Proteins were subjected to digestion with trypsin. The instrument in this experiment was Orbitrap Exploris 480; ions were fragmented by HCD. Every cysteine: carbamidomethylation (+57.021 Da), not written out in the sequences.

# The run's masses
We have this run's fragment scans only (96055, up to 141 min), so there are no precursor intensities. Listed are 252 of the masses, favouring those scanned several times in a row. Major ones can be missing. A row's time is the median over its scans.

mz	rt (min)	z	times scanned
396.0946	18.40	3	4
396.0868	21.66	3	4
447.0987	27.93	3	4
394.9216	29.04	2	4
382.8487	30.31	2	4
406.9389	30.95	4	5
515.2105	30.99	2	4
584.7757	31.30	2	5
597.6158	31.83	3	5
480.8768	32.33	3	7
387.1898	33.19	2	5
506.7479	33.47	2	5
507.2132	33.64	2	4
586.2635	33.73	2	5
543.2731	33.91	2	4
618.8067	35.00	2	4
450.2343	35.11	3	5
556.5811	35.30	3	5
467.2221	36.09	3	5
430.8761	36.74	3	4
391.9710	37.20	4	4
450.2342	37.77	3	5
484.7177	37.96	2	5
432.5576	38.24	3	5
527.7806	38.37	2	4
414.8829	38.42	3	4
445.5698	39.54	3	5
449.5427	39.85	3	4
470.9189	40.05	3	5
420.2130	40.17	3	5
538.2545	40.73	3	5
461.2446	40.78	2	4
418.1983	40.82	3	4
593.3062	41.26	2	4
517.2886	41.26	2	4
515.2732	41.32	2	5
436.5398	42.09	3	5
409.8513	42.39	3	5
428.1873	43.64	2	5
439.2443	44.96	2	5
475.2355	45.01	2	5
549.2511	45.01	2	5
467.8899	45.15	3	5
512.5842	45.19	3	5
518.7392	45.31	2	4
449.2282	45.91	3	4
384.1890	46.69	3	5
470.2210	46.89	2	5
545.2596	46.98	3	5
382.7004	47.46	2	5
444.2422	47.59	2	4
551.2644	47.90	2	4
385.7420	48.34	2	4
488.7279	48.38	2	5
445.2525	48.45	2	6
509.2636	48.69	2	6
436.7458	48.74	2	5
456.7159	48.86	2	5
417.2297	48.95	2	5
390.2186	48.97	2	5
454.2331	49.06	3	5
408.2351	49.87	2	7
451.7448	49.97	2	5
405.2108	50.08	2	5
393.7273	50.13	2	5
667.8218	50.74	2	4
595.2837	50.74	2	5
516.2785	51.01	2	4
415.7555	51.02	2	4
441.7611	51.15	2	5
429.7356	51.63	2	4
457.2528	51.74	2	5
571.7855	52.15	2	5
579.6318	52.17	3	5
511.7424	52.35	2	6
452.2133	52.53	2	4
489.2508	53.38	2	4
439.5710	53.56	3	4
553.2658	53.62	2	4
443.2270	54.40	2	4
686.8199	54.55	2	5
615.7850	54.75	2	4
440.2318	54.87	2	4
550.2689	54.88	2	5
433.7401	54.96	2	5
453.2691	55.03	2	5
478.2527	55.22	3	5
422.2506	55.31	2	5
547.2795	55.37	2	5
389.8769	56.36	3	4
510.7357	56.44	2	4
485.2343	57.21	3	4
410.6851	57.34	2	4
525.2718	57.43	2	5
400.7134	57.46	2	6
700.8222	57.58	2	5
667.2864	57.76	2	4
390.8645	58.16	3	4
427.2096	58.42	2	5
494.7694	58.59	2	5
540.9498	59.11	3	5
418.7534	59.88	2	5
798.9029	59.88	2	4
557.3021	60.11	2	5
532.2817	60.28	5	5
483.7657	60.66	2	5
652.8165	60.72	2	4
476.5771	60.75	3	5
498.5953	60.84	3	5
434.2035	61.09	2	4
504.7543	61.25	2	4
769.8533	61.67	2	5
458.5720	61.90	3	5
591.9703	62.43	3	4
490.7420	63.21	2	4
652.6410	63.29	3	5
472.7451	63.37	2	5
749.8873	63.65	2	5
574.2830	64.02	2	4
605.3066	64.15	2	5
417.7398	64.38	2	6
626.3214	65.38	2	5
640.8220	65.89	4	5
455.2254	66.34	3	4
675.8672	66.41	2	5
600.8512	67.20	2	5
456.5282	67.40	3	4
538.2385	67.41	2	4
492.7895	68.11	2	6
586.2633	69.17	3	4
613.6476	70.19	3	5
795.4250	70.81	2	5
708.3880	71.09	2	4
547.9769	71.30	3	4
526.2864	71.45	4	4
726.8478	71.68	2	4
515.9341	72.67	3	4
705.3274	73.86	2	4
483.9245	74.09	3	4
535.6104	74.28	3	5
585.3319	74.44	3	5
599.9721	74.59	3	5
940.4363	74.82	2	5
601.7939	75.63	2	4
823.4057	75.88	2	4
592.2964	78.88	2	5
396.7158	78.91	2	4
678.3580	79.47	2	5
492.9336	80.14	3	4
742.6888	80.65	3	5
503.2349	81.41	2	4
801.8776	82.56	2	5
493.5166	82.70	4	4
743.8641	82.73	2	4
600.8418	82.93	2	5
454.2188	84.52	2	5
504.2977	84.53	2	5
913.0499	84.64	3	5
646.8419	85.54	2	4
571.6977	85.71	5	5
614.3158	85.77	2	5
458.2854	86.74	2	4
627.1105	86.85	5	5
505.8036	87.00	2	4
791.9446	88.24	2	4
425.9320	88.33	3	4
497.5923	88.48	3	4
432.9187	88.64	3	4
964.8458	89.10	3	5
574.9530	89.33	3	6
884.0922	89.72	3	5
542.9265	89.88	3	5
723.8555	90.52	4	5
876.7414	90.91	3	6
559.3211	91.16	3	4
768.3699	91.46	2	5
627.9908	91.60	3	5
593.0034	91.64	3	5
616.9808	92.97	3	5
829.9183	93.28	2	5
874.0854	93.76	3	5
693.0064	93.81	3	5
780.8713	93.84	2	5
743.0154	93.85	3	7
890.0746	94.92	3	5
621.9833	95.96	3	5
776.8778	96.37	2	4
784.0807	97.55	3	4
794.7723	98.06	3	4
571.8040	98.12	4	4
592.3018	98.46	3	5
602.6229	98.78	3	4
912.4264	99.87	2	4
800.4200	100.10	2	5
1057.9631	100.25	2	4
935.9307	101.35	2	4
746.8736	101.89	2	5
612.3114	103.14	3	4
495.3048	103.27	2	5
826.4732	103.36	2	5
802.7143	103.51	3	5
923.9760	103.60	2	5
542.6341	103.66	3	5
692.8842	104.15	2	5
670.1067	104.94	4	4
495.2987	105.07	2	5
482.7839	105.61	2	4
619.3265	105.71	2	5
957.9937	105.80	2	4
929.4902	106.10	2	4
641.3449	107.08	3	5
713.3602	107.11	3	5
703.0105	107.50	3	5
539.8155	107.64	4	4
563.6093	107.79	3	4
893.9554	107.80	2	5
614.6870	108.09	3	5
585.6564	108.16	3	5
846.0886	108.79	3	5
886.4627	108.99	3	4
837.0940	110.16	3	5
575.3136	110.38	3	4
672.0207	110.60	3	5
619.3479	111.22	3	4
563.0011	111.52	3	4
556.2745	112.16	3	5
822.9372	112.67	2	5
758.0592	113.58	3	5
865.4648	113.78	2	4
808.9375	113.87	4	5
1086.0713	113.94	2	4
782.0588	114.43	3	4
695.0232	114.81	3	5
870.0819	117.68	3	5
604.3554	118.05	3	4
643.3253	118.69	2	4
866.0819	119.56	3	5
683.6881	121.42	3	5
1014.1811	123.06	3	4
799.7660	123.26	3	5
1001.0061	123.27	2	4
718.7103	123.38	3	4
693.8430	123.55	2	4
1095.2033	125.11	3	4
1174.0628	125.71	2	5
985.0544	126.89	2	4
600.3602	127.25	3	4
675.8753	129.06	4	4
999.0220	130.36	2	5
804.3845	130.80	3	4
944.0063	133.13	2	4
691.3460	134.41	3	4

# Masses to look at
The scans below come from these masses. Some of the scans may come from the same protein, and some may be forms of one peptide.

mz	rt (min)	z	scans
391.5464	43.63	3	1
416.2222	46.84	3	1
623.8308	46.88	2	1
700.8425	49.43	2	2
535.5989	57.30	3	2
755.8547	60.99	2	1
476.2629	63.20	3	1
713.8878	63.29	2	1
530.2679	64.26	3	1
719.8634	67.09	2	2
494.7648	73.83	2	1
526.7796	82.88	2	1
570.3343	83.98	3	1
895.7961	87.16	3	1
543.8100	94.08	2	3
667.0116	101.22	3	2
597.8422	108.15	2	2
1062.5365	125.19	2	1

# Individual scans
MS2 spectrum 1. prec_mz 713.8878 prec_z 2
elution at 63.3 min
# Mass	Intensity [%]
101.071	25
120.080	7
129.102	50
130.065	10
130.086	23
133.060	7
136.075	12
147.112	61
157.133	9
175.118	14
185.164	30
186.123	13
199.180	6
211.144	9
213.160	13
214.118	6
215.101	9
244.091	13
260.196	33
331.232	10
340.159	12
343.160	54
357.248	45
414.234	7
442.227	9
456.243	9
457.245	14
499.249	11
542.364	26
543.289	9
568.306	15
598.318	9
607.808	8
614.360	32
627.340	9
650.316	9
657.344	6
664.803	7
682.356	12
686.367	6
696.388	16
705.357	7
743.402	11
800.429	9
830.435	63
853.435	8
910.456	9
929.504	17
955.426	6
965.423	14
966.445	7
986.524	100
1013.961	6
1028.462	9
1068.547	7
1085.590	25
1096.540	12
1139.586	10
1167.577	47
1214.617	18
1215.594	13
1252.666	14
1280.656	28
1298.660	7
Marked peaks: y1 = 147.11 | y2 = 260.20 | y3 = 331.23 | y7 = 800.43 | y9++ = 543.29 | y10 = 1214.62 | y10++ = 607.81 | y11++ = 657.34 | b2 = 213.16 | b5 = 627.34 | b7 = 853.44 | b8 = 910.46 | b9 = 1096.54 | b10 = 1167.58 | b11 = 1280.66 | y1-H2O = 129.10 | y1-NH3 = 130.09 | y9-NH3 = 1068.55 | a2 = 185.16 | a10 = 1139.59 | a11 = 1252.67
Potential peptides:
* IVEERPEGWALK (99%)
Protein: Molybdenum cofactor sulfurase (RL1517, Q1MJ48, Rhizobium johnstonii)
Likely co-fragmented peptide: VDQVGVSEPTIQR [z=2] - y1 = 175.12 | b2 = 215.10 | b3 = 343.16 | b4 = 442.23 | b5 = 499.25 | b6 = 598.32 | y5 = 614.36 | y6 = 743.40 | y7 = 830.44 | y8 = 929.50 | y9 = 986.52 | y10 = 1085.59

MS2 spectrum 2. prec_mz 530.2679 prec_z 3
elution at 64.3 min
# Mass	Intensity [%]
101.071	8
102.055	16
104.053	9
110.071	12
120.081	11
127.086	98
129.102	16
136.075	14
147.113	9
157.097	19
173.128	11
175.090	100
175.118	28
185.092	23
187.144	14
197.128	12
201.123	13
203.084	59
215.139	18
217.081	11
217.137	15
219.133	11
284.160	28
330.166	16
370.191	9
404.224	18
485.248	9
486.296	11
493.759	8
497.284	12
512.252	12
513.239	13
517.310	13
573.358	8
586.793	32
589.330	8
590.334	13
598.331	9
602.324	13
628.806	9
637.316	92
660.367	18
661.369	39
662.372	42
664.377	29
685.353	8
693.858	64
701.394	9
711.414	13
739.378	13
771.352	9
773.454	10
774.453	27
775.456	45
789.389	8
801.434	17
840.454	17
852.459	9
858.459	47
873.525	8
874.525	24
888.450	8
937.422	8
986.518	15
Marked peaks: y1 = 175.12 | y3 = 404.22 | y4 = 517.31 | y5 = 664.38 | y6 = 801.43 | y7 = 858.46 | y8 = 986.52 | y8++ = 493.76 | y10++ = 586.79 | y11++ = 637.32 | y12++ = 693.86 | b2 = 203.08 | y8-NH3++ = 485.25 | y11-NH3++ = 628.81 | a2 = 175.09 | internal IT-CO = 187.14 | internal IT-H2O = 197.13 | internal IT = 215.14 | internal TD = 217.08 | internal ITD = 330.17 | immonium Q = 101.07 | immonium M = 104.05 | immonium H = 110.07 | immonium F = 120.08
Potential peptides:
* AMITDAQGHFITQR (99%)
Protein: Molybdenum cofactor sulfurase (RL1517, Q1MJ48, Rhizobium johnstonii)
Likely co-fragmented peptide: SPVIAAETLR [z=2] - b2 = 185.09 | b3 = 284.16 | y5 = 589.33 | y6 = 660.37 | y7 = 773.45

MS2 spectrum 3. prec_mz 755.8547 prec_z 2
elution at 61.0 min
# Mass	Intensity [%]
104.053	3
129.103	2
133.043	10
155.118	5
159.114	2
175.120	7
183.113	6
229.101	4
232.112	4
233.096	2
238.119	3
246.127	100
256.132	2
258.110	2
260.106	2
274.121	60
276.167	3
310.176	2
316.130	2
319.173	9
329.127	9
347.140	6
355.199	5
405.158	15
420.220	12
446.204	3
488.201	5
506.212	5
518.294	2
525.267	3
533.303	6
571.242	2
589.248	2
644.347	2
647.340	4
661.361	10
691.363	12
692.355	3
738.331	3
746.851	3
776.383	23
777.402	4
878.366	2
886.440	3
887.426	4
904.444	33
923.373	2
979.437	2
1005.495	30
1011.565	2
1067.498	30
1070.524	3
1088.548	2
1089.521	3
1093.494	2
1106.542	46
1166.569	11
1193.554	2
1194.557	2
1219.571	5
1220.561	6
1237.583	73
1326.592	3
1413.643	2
Marked peaks: y1 = 175.12 | y3 = 319.17 | y4 = 420.22 | y5 = 533.30 | y6 = 661.36 | y7 = 776.38 | y8 = 904.44 | y9 = 1005.50 | y10 = 1106.54 | y11 = 1237.58 | b2 = 274.12 | b3 = 405.16 | b4 = 506.21 | y8-H2O = 886.44 | y8-NH3 = 887.43 | y10-NH3 = 1089.52 | y11-H2O = 1219.57 | y11-NH3 = 1220.56 | b4-H2O = 488.20 | b5-H2O = 589.25 | a1 = 133.04 | a2 = 246.13 | precursor-H2O++ = 746.85 | internal MT = 233.10 | immonium M = 104.05
Potential peptides:
* CIMTTQDQLTGSR (99%)
Protein: Molybdenum cofactor sulfurase (RL1517, Q1MJ48, Rhizobium johnstonii)
Likely co-fragmented peptide: VSCVYQEEIETR [z=2] - y2 = 276.17 | b3 = 347.14 | b4 = 446.20 | y4 = 518.29 | y5 = 647.34 | y8 = 1067.50 | y9 = 1166.57 | y10 = 1326.59

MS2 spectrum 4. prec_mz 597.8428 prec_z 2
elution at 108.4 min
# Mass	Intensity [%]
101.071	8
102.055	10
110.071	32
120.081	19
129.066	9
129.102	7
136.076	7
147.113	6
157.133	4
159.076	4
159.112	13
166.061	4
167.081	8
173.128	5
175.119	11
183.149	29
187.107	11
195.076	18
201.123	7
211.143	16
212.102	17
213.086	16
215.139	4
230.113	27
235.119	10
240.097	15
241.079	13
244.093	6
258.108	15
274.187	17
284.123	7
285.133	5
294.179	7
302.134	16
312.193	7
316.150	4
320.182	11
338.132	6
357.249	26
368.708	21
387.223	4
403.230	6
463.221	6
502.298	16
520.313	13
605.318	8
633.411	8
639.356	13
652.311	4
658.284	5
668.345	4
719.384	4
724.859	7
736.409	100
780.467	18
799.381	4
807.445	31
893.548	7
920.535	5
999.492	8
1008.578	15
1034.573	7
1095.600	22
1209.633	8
Marked peaks: y1 = 147.11 | y3 = 357.25 | y4 = 520.31 | y6 = 780.47 | y7 = 893.55 | y8 = 1008.58 | y9 = 1095.60 | b2 = 187.11 | b3 = 302.13 | y1-H2O = 129.10 | b3-H2O = 284.12 | a2 = 159.11 | internal SDL = 316.15 | internal SDLF = 463.22 | immonium F = 120.08 | immonium Y = 136.08
Potential peptides:
* VSDLFIYPLK (99%)
Protein: Molybdenum cofactor sulfurase (RL1517, Q1MJ48, Rhizobium johnstonii)
Likely co-fragmented peptide: QEPLTVFHSALENIAPHVEVR [z=4] - y1 = 175.12 | b2 = 258.11 | y2 = 274.19 | y3 = 403.23 | y4 = 502.30 | y5 = 639.36 | y6 = 736.41 | y7 = 807.45 | y8 = 920.54 | y9 = 1034.57

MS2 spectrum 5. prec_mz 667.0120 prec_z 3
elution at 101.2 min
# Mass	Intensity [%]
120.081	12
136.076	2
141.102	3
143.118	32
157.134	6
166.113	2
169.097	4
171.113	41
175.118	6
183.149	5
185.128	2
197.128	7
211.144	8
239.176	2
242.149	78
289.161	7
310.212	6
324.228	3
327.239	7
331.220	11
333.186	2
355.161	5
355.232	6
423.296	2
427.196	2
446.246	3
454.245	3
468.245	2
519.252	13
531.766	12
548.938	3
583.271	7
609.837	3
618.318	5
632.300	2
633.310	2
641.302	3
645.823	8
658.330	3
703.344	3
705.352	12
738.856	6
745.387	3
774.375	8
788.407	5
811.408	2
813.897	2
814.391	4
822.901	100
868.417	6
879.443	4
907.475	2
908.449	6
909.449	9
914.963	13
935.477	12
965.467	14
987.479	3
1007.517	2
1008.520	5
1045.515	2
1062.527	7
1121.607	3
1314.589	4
Marked peaks: y1 = 175.12 | y2 = 331.22 | y2++ = 166.11 | y3 = 446.25 | y5 = 658.33 | y9 = 1062.53 | y9++ = 531.77 | y11++ = 645.82 | y12++ = 703.34 | y13++ = 738.86 | y14++ = 774.38 | y15++ = 822.90 | y16++ = 879.44 | y17++ = 914.96 | b2 = 171.11 | b3 = 242.15 | b4 = 355.23 | y5-NH3 = 641.30 | y7-NH3 = 811.41 | y15-H2O++ = 813.90 | y15-NH3++ = 814.39 | a2 = 143.12 | a4 = 327.24 | internal PA-CO = 141.10 | internal IA-CO = 157.13 | internal PA = 169.10 | internal LP-CO = 183.15 | internal IA = 185.13 | internal LP = 211.14 | internal PAAD = 355.16 | internal PAADI = 468.25 | internal PAADID = 583.27 | immonium Y = 136.08
Potential peptides:
* GIALPAADIDAYGLPDDRR (99%)
Protein: Molybdenum cofactor sulfurase (RL1517, Q1MJ48, Rhizobium johnstonii)
Likely co-fragmented peptide: FLLHYNFPPYSVGETGR [z=3] - y3 = 333.19 | y5 = 519.25 | y6 = 618.32 | y7 = 705.35 | b6 = 788.41 | y8 = 868.42 | b7 = 935.48 | y9 = 965.47

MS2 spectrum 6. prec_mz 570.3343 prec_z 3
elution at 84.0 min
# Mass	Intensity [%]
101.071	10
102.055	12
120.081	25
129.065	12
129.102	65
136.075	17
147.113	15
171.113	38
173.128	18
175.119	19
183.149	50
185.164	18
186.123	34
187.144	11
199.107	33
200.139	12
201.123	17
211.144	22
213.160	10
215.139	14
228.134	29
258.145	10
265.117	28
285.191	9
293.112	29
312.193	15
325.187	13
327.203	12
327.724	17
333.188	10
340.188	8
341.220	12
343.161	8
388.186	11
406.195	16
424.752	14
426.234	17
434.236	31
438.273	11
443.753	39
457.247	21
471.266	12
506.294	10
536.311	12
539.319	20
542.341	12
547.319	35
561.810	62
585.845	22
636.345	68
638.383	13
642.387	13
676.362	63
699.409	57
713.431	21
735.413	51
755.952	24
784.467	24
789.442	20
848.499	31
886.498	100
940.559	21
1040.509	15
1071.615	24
Marked peaks: y1 = 175.12 | y3 = 333.19 | y4 = 434.24 | y5 = 547.32 | y6 = 676.36 | y7 = 789.44 | y8 = 886.50 | y8++ = 443.75 | y10 = 1071.62 | y10++ = 536.31 | y11++ = 585.85 | y12++ = 642.39 | y13++ = 699.41 | y14++ = 755.95 | b2 = 199.11 | b3 = 312.19 | b4 = 426.23 | b5 = 539.32 | b6 = 638.38 | a2 = 171.11 | internal VGK = 285.19 | internal PIN = 325.19 | internal NLV = 327.20 | internal PIE = 340.19 | internal INL = 341.22 | internal PINL = 438.27 | immonium E = 102.06
Potential peptides:
* TPINLVGKPIEITTGR (99%)
Protein: Precorrin-6A synthase [deacetylating] (cobF, Q1M5A3, Rhizobium johnstonii)

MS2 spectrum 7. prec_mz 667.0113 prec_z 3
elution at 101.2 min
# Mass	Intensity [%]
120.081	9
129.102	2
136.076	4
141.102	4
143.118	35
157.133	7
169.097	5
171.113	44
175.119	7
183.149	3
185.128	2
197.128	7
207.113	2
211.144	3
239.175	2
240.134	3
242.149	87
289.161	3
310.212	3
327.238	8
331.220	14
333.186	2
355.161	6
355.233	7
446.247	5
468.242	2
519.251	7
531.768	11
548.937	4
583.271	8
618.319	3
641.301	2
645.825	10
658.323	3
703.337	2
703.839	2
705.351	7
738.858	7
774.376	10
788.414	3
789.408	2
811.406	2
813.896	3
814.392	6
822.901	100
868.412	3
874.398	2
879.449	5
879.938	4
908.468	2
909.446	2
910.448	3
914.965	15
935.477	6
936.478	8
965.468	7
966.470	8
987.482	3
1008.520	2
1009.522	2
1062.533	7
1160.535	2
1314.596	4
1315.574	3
Same precursor as scan 5 and at about the same time. Shared peaks include scan 5's y9++, y11++, y12++, y13++, y14++, y15++, y16++ and y17++.
Marked peaks: y1 = 175.12 | y2 = 331.22 | y3 = 446.25 | y5 = 658.32 | y9 = 1062.53 | y9++ = 531.77 | y11++ = 645.83 | y12++ = 703.34 | y13++ = 738.86 | y14++ = 774.38 | y15++ = 822.90 | y16++ = 879.45 | y17++ = 914.97 | b2 = 171.11 | b3 = 242.15 | b4 = 355.23 | y5-NH3 = 641.30 | y7-NH3 = 811.41 | y10-NH3 = 1160.54 | y15-H2O++ = 813.90 | y15-NH3++ = 814.39 | a2 = 143.12 | a4 = 327.24 | internal PA-CO = 141.10 | internal IA-CO = 157.13 | internal PA = 169.10 | internal LP-CO = 183.15 | internal IA = 185.13 | internal LP = 211.14 | internal PAA = 240.13 | internal PAAD = 355.16 | internal PAADI = 468.24 | internal PAADID = 583.27 | immonium Y = 136.08 | y12++ isotope = 703.84
Potential peptides:
* GIALPAADIDAYGLPDDRR (99%)
Protein: Molybdenum cofactor sulfurase (RL1517, Q1MJ48, Rhizobium johnstonii)
Likely co-fragmented peptide: FLLHYNFPPYSVGETGR [z=3] - y3 = 333.19 | y5 = 519.25 | y6 = 618.32 | y7 = 705.35 | y8 = 868.41 | b7 = 935.48 | y9 = 965.47

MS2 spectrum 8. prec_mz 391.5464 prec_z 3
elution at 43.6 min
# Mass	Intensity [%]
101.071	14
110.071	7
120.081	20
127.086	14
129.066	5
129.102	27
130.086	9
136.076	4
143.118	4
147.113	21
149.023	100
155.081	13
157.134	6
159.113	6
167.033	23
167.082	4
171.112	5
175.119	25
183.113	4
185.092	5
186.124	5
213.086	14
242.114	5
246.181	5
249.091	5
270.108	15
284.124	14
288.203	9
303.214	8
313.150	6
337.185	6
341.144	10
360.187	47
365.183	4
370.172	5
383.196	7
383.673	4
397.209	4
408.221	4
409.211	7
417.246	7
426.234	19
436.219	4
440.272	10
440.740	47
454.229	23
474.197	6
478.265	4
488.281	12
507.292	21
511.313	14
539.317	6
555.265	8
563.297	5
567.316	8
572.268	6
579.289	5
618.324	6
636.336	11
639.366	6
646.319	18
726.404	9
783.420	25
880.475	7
Marked peaks: y1 = 175.12 | y2 = 288.20 | y3 = 417.25 | y4 = 488.28 | b2 = 129.07 | b6 = 572.27 | a2 = 101.07
Potential peptides:
* GAGKEELAEIR (85%)
Protein: Precorrin-6A synthase [deacetylating] (cobF, Q1M5A3, Rhizobium johnstonii)

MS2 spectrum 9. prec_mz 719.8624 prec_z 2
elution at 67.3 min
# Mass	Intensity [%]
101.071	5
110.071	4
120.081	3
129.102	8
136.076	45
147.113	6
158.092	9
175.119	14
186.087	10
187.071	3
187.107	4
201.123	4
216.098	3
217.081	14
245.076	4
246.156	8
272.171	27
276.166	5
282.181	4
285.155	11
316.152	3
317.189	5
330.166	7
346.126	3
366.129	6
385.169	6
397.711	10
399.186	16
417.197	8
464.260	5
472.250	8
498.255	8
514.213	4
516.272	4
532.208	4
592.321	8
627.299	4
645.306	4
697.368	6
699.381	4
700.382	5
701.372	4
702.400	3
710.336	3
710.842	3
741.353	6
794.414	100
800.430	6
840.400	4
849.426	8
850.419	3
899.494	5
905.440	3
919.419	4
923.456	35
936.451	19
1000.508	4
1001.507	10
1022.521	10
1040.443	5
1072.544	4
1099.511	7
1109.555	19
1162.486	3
Marked peaks: y1 = 175.12 | y2 = 246.16 | y4 = 472.25 | y6 = 697.37 | y7 = 794.41 | y7++ = 397.71 | y8 = 923.46 | y9 = 1022.52 | y10 = 1109.56 | b2 = 217.08 | b3 = 330.17 | b4 = 417.20 | b6 = 645.31 | y1-NH3 = 158.09 | y8-H2O = 905.44 | b4-H2O = 399.19 | b5-H2O = 498.26 | b6-H2O = 627.30 | internal SV = 187.11 | internal IS = 201.12 | internal DIS = 316.15 | immonium Q = 101.07
Potential peptides:
* TDISVEPPQPEAR (99%)
Protein: Molybdenum cofactor sulfurase (RL1517, Q1MJ48, Rhizobium johnstonii)
Likely co-fragmented peptide: NAVQDADADGTYSQEQFAAR [z=3] - b2 = 186.09 | b3 = 285.16 | y4 = 464.26 | y5 = 592.32 | y7 = 849.43 | y8 = 936.45 | y9 = 1099.51

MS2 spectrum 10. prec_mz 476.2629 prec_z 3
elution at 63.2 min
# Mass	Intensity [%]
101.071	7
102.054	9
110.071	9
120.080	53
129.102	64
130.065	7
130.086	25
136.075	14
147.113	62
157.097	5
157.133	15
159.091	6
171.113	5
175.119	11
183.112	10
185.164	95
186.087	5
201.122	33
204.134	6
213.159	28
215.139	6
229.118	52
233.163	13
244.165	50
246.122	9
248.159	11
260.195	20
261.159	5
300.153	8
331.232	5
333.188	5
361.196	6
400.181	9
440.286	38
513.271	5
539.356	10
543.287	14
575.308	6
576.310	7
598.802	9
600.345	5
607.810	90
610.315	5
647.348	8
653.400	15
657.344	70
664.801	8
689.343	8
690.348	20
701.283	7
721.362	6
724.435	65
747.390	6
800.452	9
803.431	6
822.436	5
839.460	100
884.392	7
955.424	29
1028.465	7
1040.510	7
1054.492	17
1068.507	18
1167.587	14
Same neutral mass as scan 1, in a different charge state and at about the same time. Shared peaks include scan 1's b2, b10, y1, y2, y3, y9++, y10++ and y11++.
Marked peaks: y1 = 147.11 | y2 = 260.20 | y3 = 331.23 | y9++ = 543.29 | y10++ = 607.81 | y11++ = 657.34 | b2 = 213.16 | b10 = 1167.59 | y1-H2O = 129.10 | y1-NH3 = 130.09 | y10-H2O++ = 598.80 | b5-NH3 = 610.32 | a2 = 185.16 | immonium E = 102.05 | immonium W = 159.09
Potential peptides:
* IVEERPEGWALK (99%)
Protein: Molybdenum cofactor sulfurase (RL1517, Q1MJ48, Rhizobium johnstonii)
Likely co-fragmented peptide: IDANVPVPK [z=2] - b2 = 229.12 | y2 = 244.17 | b3 = 300.15 | y4 = 440.29 | y5 = 539.36 | y6 = 653.40 | y7 = 724.44 | y8 = 839.46

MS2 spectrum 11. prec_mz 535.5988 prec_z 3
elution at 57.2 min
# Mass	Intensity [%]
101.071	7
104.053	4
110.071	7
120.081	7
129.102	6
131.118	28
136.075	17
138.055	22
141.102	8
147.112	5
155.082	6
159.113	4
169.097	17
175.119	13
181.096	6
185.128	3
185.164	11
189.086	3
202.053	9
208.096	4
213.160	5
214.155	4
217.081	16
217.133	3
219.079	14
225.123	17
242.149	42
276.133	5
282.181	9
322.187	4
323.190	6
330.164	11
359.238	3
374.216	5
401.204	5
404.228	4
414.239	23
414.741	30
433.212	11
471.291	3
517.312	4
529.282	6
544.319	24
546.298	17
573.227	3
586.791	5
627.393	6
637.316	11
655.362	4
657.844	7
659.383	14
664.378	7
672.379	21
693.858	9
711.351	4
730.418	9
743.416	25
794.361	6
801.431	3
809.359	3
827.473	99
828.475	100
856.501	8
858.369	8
Relative to scan 2, this peptide measures about 15.99 Da heavier. Recurring here: scan 2's y1, y3, y4, y5, y6, y10++, y11++ and y12++. Shifted by that mass: that scan's b2 to 219.08.
Marked peaks: y1 = 175.12 | y3 = 404.23 | y4 = 517.31 | y5 = 664.38 | y6 = 801.43 | y9++ = 529.28 | y10++ = 586.79 | y11++ = 637.32 | y12++ = 693.86 | b2 = 219.08 | b4 = 433.21 | b2-CH4SO = 155.08 | immonium Q = 101.07 | immonium M = 104.05 | immonium H = 110.07 | immonium F = 120.08
Potential peptides:
* AM[Oxidation]ITDAQGHFITQR (90%)
Protein: Molybdenum cofactor sulfurase (RL1517, Q1MJ48, Rhizobium johnstonii)

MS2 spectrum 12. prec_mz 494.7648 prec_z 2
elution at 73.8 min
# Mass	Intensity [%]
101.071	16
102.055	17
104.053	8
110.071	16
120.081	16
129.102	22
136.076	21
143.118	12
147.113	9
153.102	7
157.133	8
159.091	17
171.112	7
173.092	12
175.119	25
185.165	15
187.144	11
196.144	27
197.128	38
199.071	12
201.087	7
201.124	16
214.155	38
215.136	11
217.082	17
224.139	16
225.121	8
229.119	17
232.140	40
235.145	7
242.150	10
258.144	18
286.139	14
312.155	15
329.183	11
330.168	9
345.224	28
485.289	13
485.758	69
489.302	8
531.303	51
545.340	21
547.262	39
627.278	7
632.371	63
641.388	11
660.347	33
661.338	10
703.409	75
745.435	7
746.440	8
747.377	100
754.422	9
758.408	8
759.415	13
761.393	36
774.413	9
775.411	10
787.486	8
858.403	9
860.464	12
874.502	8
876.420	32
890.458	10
Marked peaks: y1 = 175.12 | y2 = 232.14 | y3 = 345.22 | y4 = 531.30 | y5 = 660.35 | y6 = 747.38 | y7 = 860.46 | b2 = 242.15 | b3 = 329.18 | b2-H2O = 224.14 | b2-NH3 = 225.12 | b3-NH3 = 312.16 | b5-NH3 = 627.28 | a1 = 101.07 | a2 = 214.16 | precursor-H2O++ = 485.76 | immonium E = 102.06 | immonium W = 159.09
Potential peptides:
* QLSEWLGR (99%)
Protein: Molybdenum cofactor sulfurase (RL1517, Q1MJ48, Rhizobium johnstonii)
Likely co-fragmented peptide: IDTLWEGR [z=2] - b2 = 229.12 | b3 = 330.17 | y4 = 547.26 | y6 = 761.39 | y7 = 876.42

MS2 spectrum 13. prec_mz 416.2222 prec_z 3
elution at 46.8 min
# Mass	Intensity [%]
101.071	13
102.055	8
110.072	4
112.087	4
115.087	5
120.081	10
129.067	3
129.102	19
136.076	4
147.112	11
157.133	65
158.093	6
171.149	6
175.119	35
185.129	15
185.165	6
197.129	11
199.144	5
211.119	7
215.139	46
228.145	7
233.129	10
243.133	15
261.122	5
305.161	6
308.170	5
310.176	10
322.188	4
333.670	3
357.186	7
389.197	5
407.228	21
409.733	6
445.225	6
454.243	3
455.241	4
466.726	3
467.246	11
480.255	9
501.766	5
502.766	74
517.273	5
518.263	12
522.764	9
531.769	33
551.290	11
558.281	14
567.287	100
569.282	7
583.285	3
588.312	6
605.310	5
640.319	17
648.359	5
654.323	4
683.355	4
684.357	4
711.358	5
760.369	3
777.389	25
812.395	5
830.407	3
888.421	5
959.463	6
Marked peaks: y1 = 175.12 | y2 = 322.19 | y4 = 480.26 | y5 = 551.29 | y7 = 777.39 | y7++ = 389.20 | y8++ = 467.25 | y9++ = 502.77 | y10++ = 567.29 | b2 = 243.13 | y1-NH3 = 158.09 | y2-NH3 = 305.16 | y7-NH3 = 760.37 | y10-H2O++ = 558.28 | a2 = 215.14 | internal AR = 228.15 | internal EAR = 357.19 | internal EARP = 454.24 | immonium E = 102.06 | immonium R-NH3 = 112.09 | immonium F = 120.08
Potential peptides:
* IEARPEASAFR (99%)
Protein: Molybdenum cofactor sulfurase (RL1517, Q1MJ48, Rhizobium johnstonii)
Likely co-fragmented peptide: AVHFNAAQPYK [z=3] - y1 = 147.11 | b3 = 308.17 | y2 = 310.18 | y3 = 407.23 | b4 = 455.24 | b5 = 569.28 | b6 = 640.32 | b7 = 711.36

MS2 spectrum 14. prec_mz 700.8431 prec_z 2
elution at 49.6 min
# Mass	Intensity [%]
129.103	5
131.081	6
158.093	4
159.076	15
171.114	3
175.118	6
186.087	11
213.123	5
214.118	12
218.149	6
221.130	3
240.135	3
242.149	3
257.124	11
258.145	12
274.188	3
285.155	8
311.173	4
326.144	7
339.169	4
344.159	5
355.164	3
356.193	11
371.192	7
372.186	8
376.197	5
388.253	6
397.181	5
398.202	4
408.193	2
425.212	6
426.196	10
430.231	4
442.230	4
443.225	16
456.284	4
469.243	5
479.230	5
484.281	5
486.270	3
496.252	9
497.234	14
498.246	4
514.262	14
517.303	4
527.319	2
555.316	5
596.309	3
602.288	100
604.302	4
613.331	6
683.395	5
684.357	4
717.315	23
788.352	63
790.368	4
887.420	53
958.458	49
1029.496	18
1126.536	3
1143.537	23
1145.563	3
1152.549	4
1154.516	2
Marked peaks: y1 = 175.12 | y3 = 376.20 | y5 = 602.29 | y6 = 717.32 | y7 = 788.35 | y8 = 887.42 | y9 = 958.46 | y10 = 1029.50 | y11 = 1143.54 | b2 = 159.08 | b3 = 258.15 | b4 = 372.19 | b5 = 443.23 | b6 = 514.26 | b7 = 613.33 | y1-NH3 = 158.09 | b3-H2O = 240.14 | b4-NH3 = 355.16 | b5-H2O = 425.21 | b5-NH3 = 426.20 | b6-H2O = 496.25 | b6-NH3 = 497.23 | a2 = 131.08 | a6 = 486.27 | internal AV = 171.11 | internal NA = 186.09 | internal VN = 214.12 | internal AAV = 242.15 | internal NAA = 257.12 | internal AVN = 285.16 | internal AVNA = 356.19
Potential peptides:
* SAVNAAVADPESNR (99%)
Protein: Molybdenum cofactor sulfurase (RL1517, Q1MJ48, Rhizobium johnstonii)

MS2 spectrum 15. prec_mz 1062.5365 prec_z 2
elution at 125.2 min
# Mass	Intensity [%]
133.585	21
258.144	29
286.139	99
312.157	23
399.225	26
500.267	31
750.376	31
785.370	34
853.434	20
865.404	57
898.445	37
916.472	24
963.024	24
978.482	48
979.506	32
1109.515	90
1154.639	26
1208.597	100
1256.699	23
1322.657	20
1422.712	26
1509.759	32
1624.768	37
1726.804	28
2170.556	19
Marked peaks: y7 = 750.38 | y8 = 865.40 | y9 = 978.48 | y10 = 1109.52 | y11 = 1208.60 | y13 = 1422.71 | y14 = 1509.76 | y15 = 1624.77 | b3 = 286.14 | b4 = 399.23 | b5 = 500.27 | b9 = 916.47 | b8-H2O = 785.37 | b9-H2O = 898.45 | a3 = 258.14
Potential peptides:
* DGLLTDSTIVMLDGEQAFAK (90%)
Protein: Precorrin-6A synthase [deacetylating] (cobF, Q1M5A3, Rhizobium johnstonii)

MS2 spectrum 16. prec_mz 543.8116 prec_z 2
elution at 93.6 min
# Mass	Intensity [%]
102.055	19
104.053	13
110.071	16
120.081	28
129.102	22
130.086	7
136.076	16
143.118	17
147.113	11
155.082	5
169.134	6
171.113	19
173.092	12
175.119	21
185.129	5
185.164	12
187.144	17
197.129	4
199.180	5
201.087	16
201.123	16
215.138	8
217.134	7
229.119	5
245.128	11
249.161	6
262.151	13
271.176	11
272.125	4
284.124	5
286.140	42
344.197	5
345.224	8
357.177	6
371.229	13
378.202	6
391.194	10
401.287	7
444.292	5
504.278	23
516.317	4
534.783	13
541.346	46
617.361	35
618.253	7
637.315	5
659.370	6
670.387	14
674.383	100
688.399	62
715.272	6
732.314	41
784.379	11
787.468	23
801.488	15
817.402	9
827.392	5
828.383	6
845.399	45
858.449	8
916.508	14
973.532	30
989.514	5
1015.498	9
Marked peaks: y1 = 175.12 | y3 = 401.29 | y4 = 516.32 | y5 = 617.36 | y6 = 688.40 | y7 = 801.49 | y8 = 916.51 | y9 = 973.53 | b2 = 171.11 | b3 = 286.14 | y2-NH3 = 271.18 | y6-H2O = 670.39 | a2 = 143.12 | internal GDIA = 357.18
Potential peptides:
* LGDIATDILR (99%)
Protein: Precorrin-6A synthase [deacetylating] (cobF, Q1M5A3, Rhizobium johnstonii)
Likely co-fragmented peptide: KGDTSENLIGLLESR [z=3] - y2 = 262.15 | y3 = 391.19 | y4 = 504.28 | y6 = 674.38 | b7 = 732.31 | y7 = 787.47 | b8 = 845.40

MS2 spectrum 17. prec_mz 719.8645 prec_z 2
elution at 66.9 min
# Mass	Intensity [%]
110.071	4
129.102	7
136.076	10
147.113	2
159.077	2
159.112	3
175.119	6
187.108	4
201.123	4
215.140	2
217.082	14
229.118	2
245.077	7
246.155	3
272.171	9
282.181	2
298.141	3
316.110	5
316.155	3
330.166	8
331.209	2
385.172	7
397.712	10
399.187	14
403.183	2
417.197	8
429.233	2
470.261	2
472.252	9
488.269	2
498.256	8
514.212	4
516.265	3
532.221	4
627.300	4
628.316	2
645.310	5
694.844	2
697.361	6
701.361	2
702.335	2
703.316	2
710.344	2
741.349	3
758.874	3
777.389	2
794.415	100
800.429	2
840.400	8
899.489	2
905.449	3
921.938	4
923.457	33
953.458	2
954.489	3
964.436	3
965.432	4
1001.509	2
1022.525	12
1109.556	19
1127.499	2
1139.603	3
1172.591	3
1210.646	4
Same precursor as scan 9 and at about the same time. Recurring here: scan 9's y2, y4, y6, y7, y7++, y8, y9 and y10.
Marked peaks: y1 = 175.12 | y2 = 246.16 | y4 = 472.25 | y6 = 697.36 | y7 = 794.42 | y7++ = 397.71 | y8 = 923.46 | y9 = 1022.53 | y10 = 1109.56 | b2 = 217.08 | b3 = 330.17 | b4 = 417.20 | b5 = 516.27 | b6 = 645.31 | y7-NH3 = 777.39 | y8-H2O = 905.45 | b4-H2O = 399.19 | b5-H2O = 498.26 | b6-H2O = 627.30 | a5 = 488.27 | internal SV-CO = 159.11 | internal SV = 187.11 | internal IS = 201.12 | internal DI = 229.12 | internal PEA = 298.14 | internal ISVE = 429.23
Potential peptides:
* TDISVEPPQPEAR (99%)
Protein: Molybdenum cofactor sulfurase (RL1517, Q1MJ48, Rhizobium johnstonii)

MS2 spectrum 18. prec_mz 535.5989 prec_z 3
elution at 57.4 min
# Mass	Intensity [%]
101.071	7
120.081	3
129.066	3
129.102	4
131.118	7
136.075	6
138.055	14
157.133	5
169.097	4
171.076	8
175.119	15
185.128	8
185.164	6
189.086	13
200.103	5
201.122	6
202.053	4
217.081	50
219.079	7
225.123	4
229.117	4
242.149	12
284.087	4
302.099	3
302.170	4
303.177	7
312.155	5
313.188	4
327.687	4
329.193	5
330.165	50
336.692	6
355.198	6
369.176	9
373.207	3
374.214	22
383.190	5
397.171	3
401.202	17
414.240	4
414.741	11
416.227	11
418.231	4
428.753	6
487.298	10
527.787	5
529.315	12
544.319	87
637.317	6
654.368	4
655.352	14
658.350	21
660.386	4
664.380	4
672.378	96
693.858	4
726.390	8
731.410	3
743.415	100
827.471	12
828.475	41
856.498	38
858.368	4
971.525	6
The same precursor as scan 11 and at about the same time. Shared peaks include that scan's b2, y1, y5, y11++ and y12++.
Marked peaks: y1 = 175.12 | y2 = 303.18 | y5 = 664.38 | y11++ = 637.32 | y12++ = 693.86 | b2 = 219.08 | immonium Q = 101.07 | immonium F = 120.08
Potential peptides:
* AM[Oxidation]ITDAQGHFITQR (90%)
Protein: Molybdenum cofactor sulfurase (RL1517, Q1MJ48, Rhizobium johnstonii)

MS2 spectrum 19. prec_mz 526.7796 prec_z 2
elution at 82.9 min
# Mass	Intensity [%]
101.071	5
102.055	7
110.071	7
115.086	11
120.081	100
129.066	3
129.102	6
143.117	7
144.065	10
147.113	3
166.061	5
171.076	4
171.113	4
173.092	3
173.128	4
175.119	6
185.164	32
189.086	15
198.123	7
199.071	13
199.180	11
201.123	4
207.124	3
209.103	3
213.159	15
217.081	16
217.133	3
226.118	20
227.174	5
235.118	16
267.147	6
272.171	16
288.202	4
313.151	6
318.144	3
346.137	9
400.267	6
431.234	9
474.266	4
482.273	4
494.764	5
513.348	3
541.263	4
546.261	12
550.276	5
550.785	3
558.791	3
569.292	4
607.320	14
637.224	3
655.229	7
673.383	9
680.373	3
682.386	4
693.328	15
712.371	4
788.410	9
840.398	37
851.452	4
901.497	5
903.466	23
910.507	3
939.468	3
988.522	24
Marked peaks: y1 = 175.12 | y4 = 431.23 | y5 = 546.26 | y6 = 693.33 | y7 = 840.40 | y8 = 939.47 | b2 = 213.16 | a2 = 185.16 | immonium Q = 101.07 | immonium F = 120.08
Potential peptides:
* LVFFDGQAR (99%)
Protein: Molybdenum cofactor sulfurase (RL1517, Q1MJ48, Rhizobium johnstonii)
Likely co-fragmented peptide: DTFPQSLDCLKPR [z=3] - b2 = 217.08 | y2 = 272.17 | y3 = 400.27 | y4 = 513.35 | y5 = 673.38 | y6 = 788.41 | y8 = 988.52

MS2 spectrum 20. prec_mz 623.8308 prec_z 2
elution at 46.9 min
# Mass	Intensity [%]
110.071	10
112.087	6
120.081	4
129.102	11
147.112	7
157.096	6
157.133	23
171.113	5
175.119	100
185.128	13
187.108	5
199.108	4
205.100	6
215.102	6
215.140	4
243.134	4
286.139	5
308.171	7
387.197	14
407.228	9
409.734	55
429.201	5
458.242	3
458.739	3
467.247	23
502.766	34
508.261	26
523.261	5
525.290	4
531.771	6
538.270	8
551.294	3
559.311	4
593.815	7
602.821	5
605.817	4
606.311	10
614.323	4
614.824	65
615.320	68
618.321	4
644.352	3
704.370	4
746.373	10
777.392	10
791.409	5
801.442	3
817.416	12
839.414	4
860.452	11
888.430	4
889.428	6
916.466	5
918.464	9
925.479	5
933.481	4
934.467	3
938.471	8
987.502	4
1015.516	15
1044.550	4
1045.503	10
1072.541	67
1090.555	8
The same neutral mass as scan 13, in a different charge state and at about the same time. Recurring here: scan 13's b2, y1, y5, y7, y8++ and y9++.
Marked peaks: y1 = 175.12 | y5 = 551.29 | y7 = 777.39 | y8 = 933.48 | y8++ = 467.25 | y9++ = 502.77 | b2 = 243.13 | b9 = 925.48 | b10 = 1072.54 | y8-NH3 = 916.47 | y8-H2O++ = 458.24 | y8-NH3++ = 458.74 | y9-NH3 = 987.50 | a2 = 215.14 | a10 = 1044.55 | precursor-H2O++ = 614.82 | precursor-NH3++ = 615.32 | immonium R-NH3 = 112.09 | immonium F = 120.08
Potential peptides:
* IEARPEASAFR (98%)
Protein: Molybdenum cofactor sulfurase (RL1517, Q1MJ48, Rhizobium johnstonii)
Likely co-fragmented peptide: AVHFNAAQPYK [z=2] - y1 = 147.11 | b2 = 171.11 | b3 = 308.17 | y3 = 407.23 | y7 = 791.41 | b8 = 839.41 | y8 = 938.47

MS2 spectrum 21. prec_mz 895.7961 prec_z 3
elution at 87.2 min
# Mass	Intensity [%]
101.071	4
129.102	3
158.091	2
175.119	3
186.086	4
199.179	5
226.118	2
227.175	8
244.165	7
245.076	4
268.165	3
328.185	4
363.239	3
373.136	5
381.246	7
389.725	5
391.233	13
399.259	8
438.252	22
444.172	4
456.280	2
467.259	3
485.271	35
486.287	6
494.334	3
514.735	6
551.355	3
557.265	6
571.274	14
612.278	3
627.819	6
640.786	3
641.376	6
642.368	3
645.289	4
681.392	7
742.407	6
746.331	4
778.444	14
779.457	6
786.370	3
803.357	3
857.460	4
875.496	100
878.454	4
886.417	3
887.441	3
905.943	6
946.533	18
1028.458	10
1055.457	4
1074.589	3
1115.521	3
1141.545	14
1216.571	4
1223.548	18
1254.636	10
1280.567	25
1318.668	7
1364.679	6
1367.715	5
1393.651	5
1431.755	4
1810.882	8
Marked peaks: y2 = 244.17 | y5 = 485.27 | y7 = 681.39 | y8 = 778.44 | y8++ = 389.73 | y9 = 875.50 | y9++ = 438.25 | y10 = 946.53 | y11 = 1074.59 | y13 = 1318.67 | y14 = 1431.76 | b2 = 186.09 | b6 = 645.29 | b7 = 746.33 | b8 = 803.36 | b10 = 1028.46 | b10++ = 514.74 | b11 = 1141.55 | b11++ = 571.27 | b12 = 1254.64 | b12++ = 627.82 | b13 = 1367.72 | b17 = 1810.88 | b17++ = 905.94 | y1-H2O = 129.10 | y5-H2O = 467.26 | a2 = 158.09 | internal PQ = 226.12 | internal DE = 245.08 | internal DEQ = 373.14 | internal PPPV = 391.23 | internal DEQA = 444.17 | immonium Q = 101.07
Potential peptides:
* NADKSETGPQIIIDEQAPPPVPGSPK (99%)
Protein: Transmembrane protein (RL2520, Q1MGB5, Rhizobium johnstonii)
Likely co-fragmented peptide: ILATLGPASSEESM[Oxidation]IEK [z=2] - b2 = 227.18 | b4 = 399.26 | y9 = 1055.46 | y11 = 1223.55 | y12 = 1280.57 | y13 = 1393.65

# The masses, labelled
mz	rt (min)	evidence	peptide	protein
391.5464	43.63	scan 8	GAGKEELAEIR	cobF
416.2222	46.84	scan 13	IEARPEASAFR	Molybdenum cofactor sulfurase (Q1MJ48)
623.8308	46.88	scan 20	IEARPEASAFR	Molybdenum cofactor sulfurase (Q1MJ48)
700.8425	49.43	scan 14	SAVNAAVADPESNR	Molybdenum cofactor sulfurase (Q1MJ48)
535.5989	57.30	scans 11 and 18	AM[Oxidation]ITDAQGHFITQR	Molybdenum cofactor sulfurase (Q1MJ48)
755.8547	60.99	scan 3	CIMTTQDQLTGSR	Molybdenum cofactor sulfurase (Q1MJ48)
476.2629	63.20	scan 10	IVEERPEGWALK	Molybdenum cofactor sulfurase (Q1MJ48)
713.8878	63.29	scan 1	IVEERPEGWALK	Molybdenum cofactor sulfurase (Q1MJ48)
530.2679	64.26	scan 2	AMITDAQGHFITQR	Molybdenum cofactor sulfurase (Q1MJ48)
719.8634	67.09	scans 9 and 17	TDISVEPPQPEAR	Molybdenum cofactor sulfurase (Q1MJ48)
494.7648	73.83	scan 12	QLSEWLGR	Molybdenum cofactor sulfurase (Q1MJ48)
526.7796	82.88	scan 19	LVFFDGQAR	Molybdenum cofactor sulfurase (Q1MJ48)
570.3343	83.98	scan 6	TPINLVGKPIEITTGR	cobF
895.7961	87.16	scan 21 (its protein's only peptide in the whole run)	NADKSETGPQIIIDEQAPPPVPGSPK	Transmembrane protein (Q1MGB5) (rests on one peptide)
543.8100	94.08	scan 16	LGDIATDILR	cobF
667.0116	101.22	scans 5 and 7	GIALPAADIDAYGLPDDRR	Molybdenum cofactor sulfurase (Q1MJ48)
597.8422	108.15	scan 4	VSDLFIYPLK	Molybdenum cofactor sulfurase (Q1MJ48)
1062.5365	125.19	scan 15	DGLLTDSTIVMLDGEQAFAK	cobF

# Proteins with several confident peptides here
- Scans 1, 2, 3, 4, 5, 7, 9, 10, 11, 12, 13, 14, 17, 18, 19 and 20: 10 peptides of Molybdenum cofactor sulfurase (RL1517, Q1MJ48, Rhizobium johnstonii). These scans cover residues 3-12, 16-48, 56-66, 73-85, 93-114, 118-126, 212-224 and 269-280 of its 285 residues.
- Scans 6, 8, 15 and 16: 4 peptides of Precorrin-6A synthase [deacetylating] (cobF, Q1M5A3, Rhizobium johnstonii). These scans cover residues 37-47, 154-169, 174-193 and 219-228 of its 254 residues.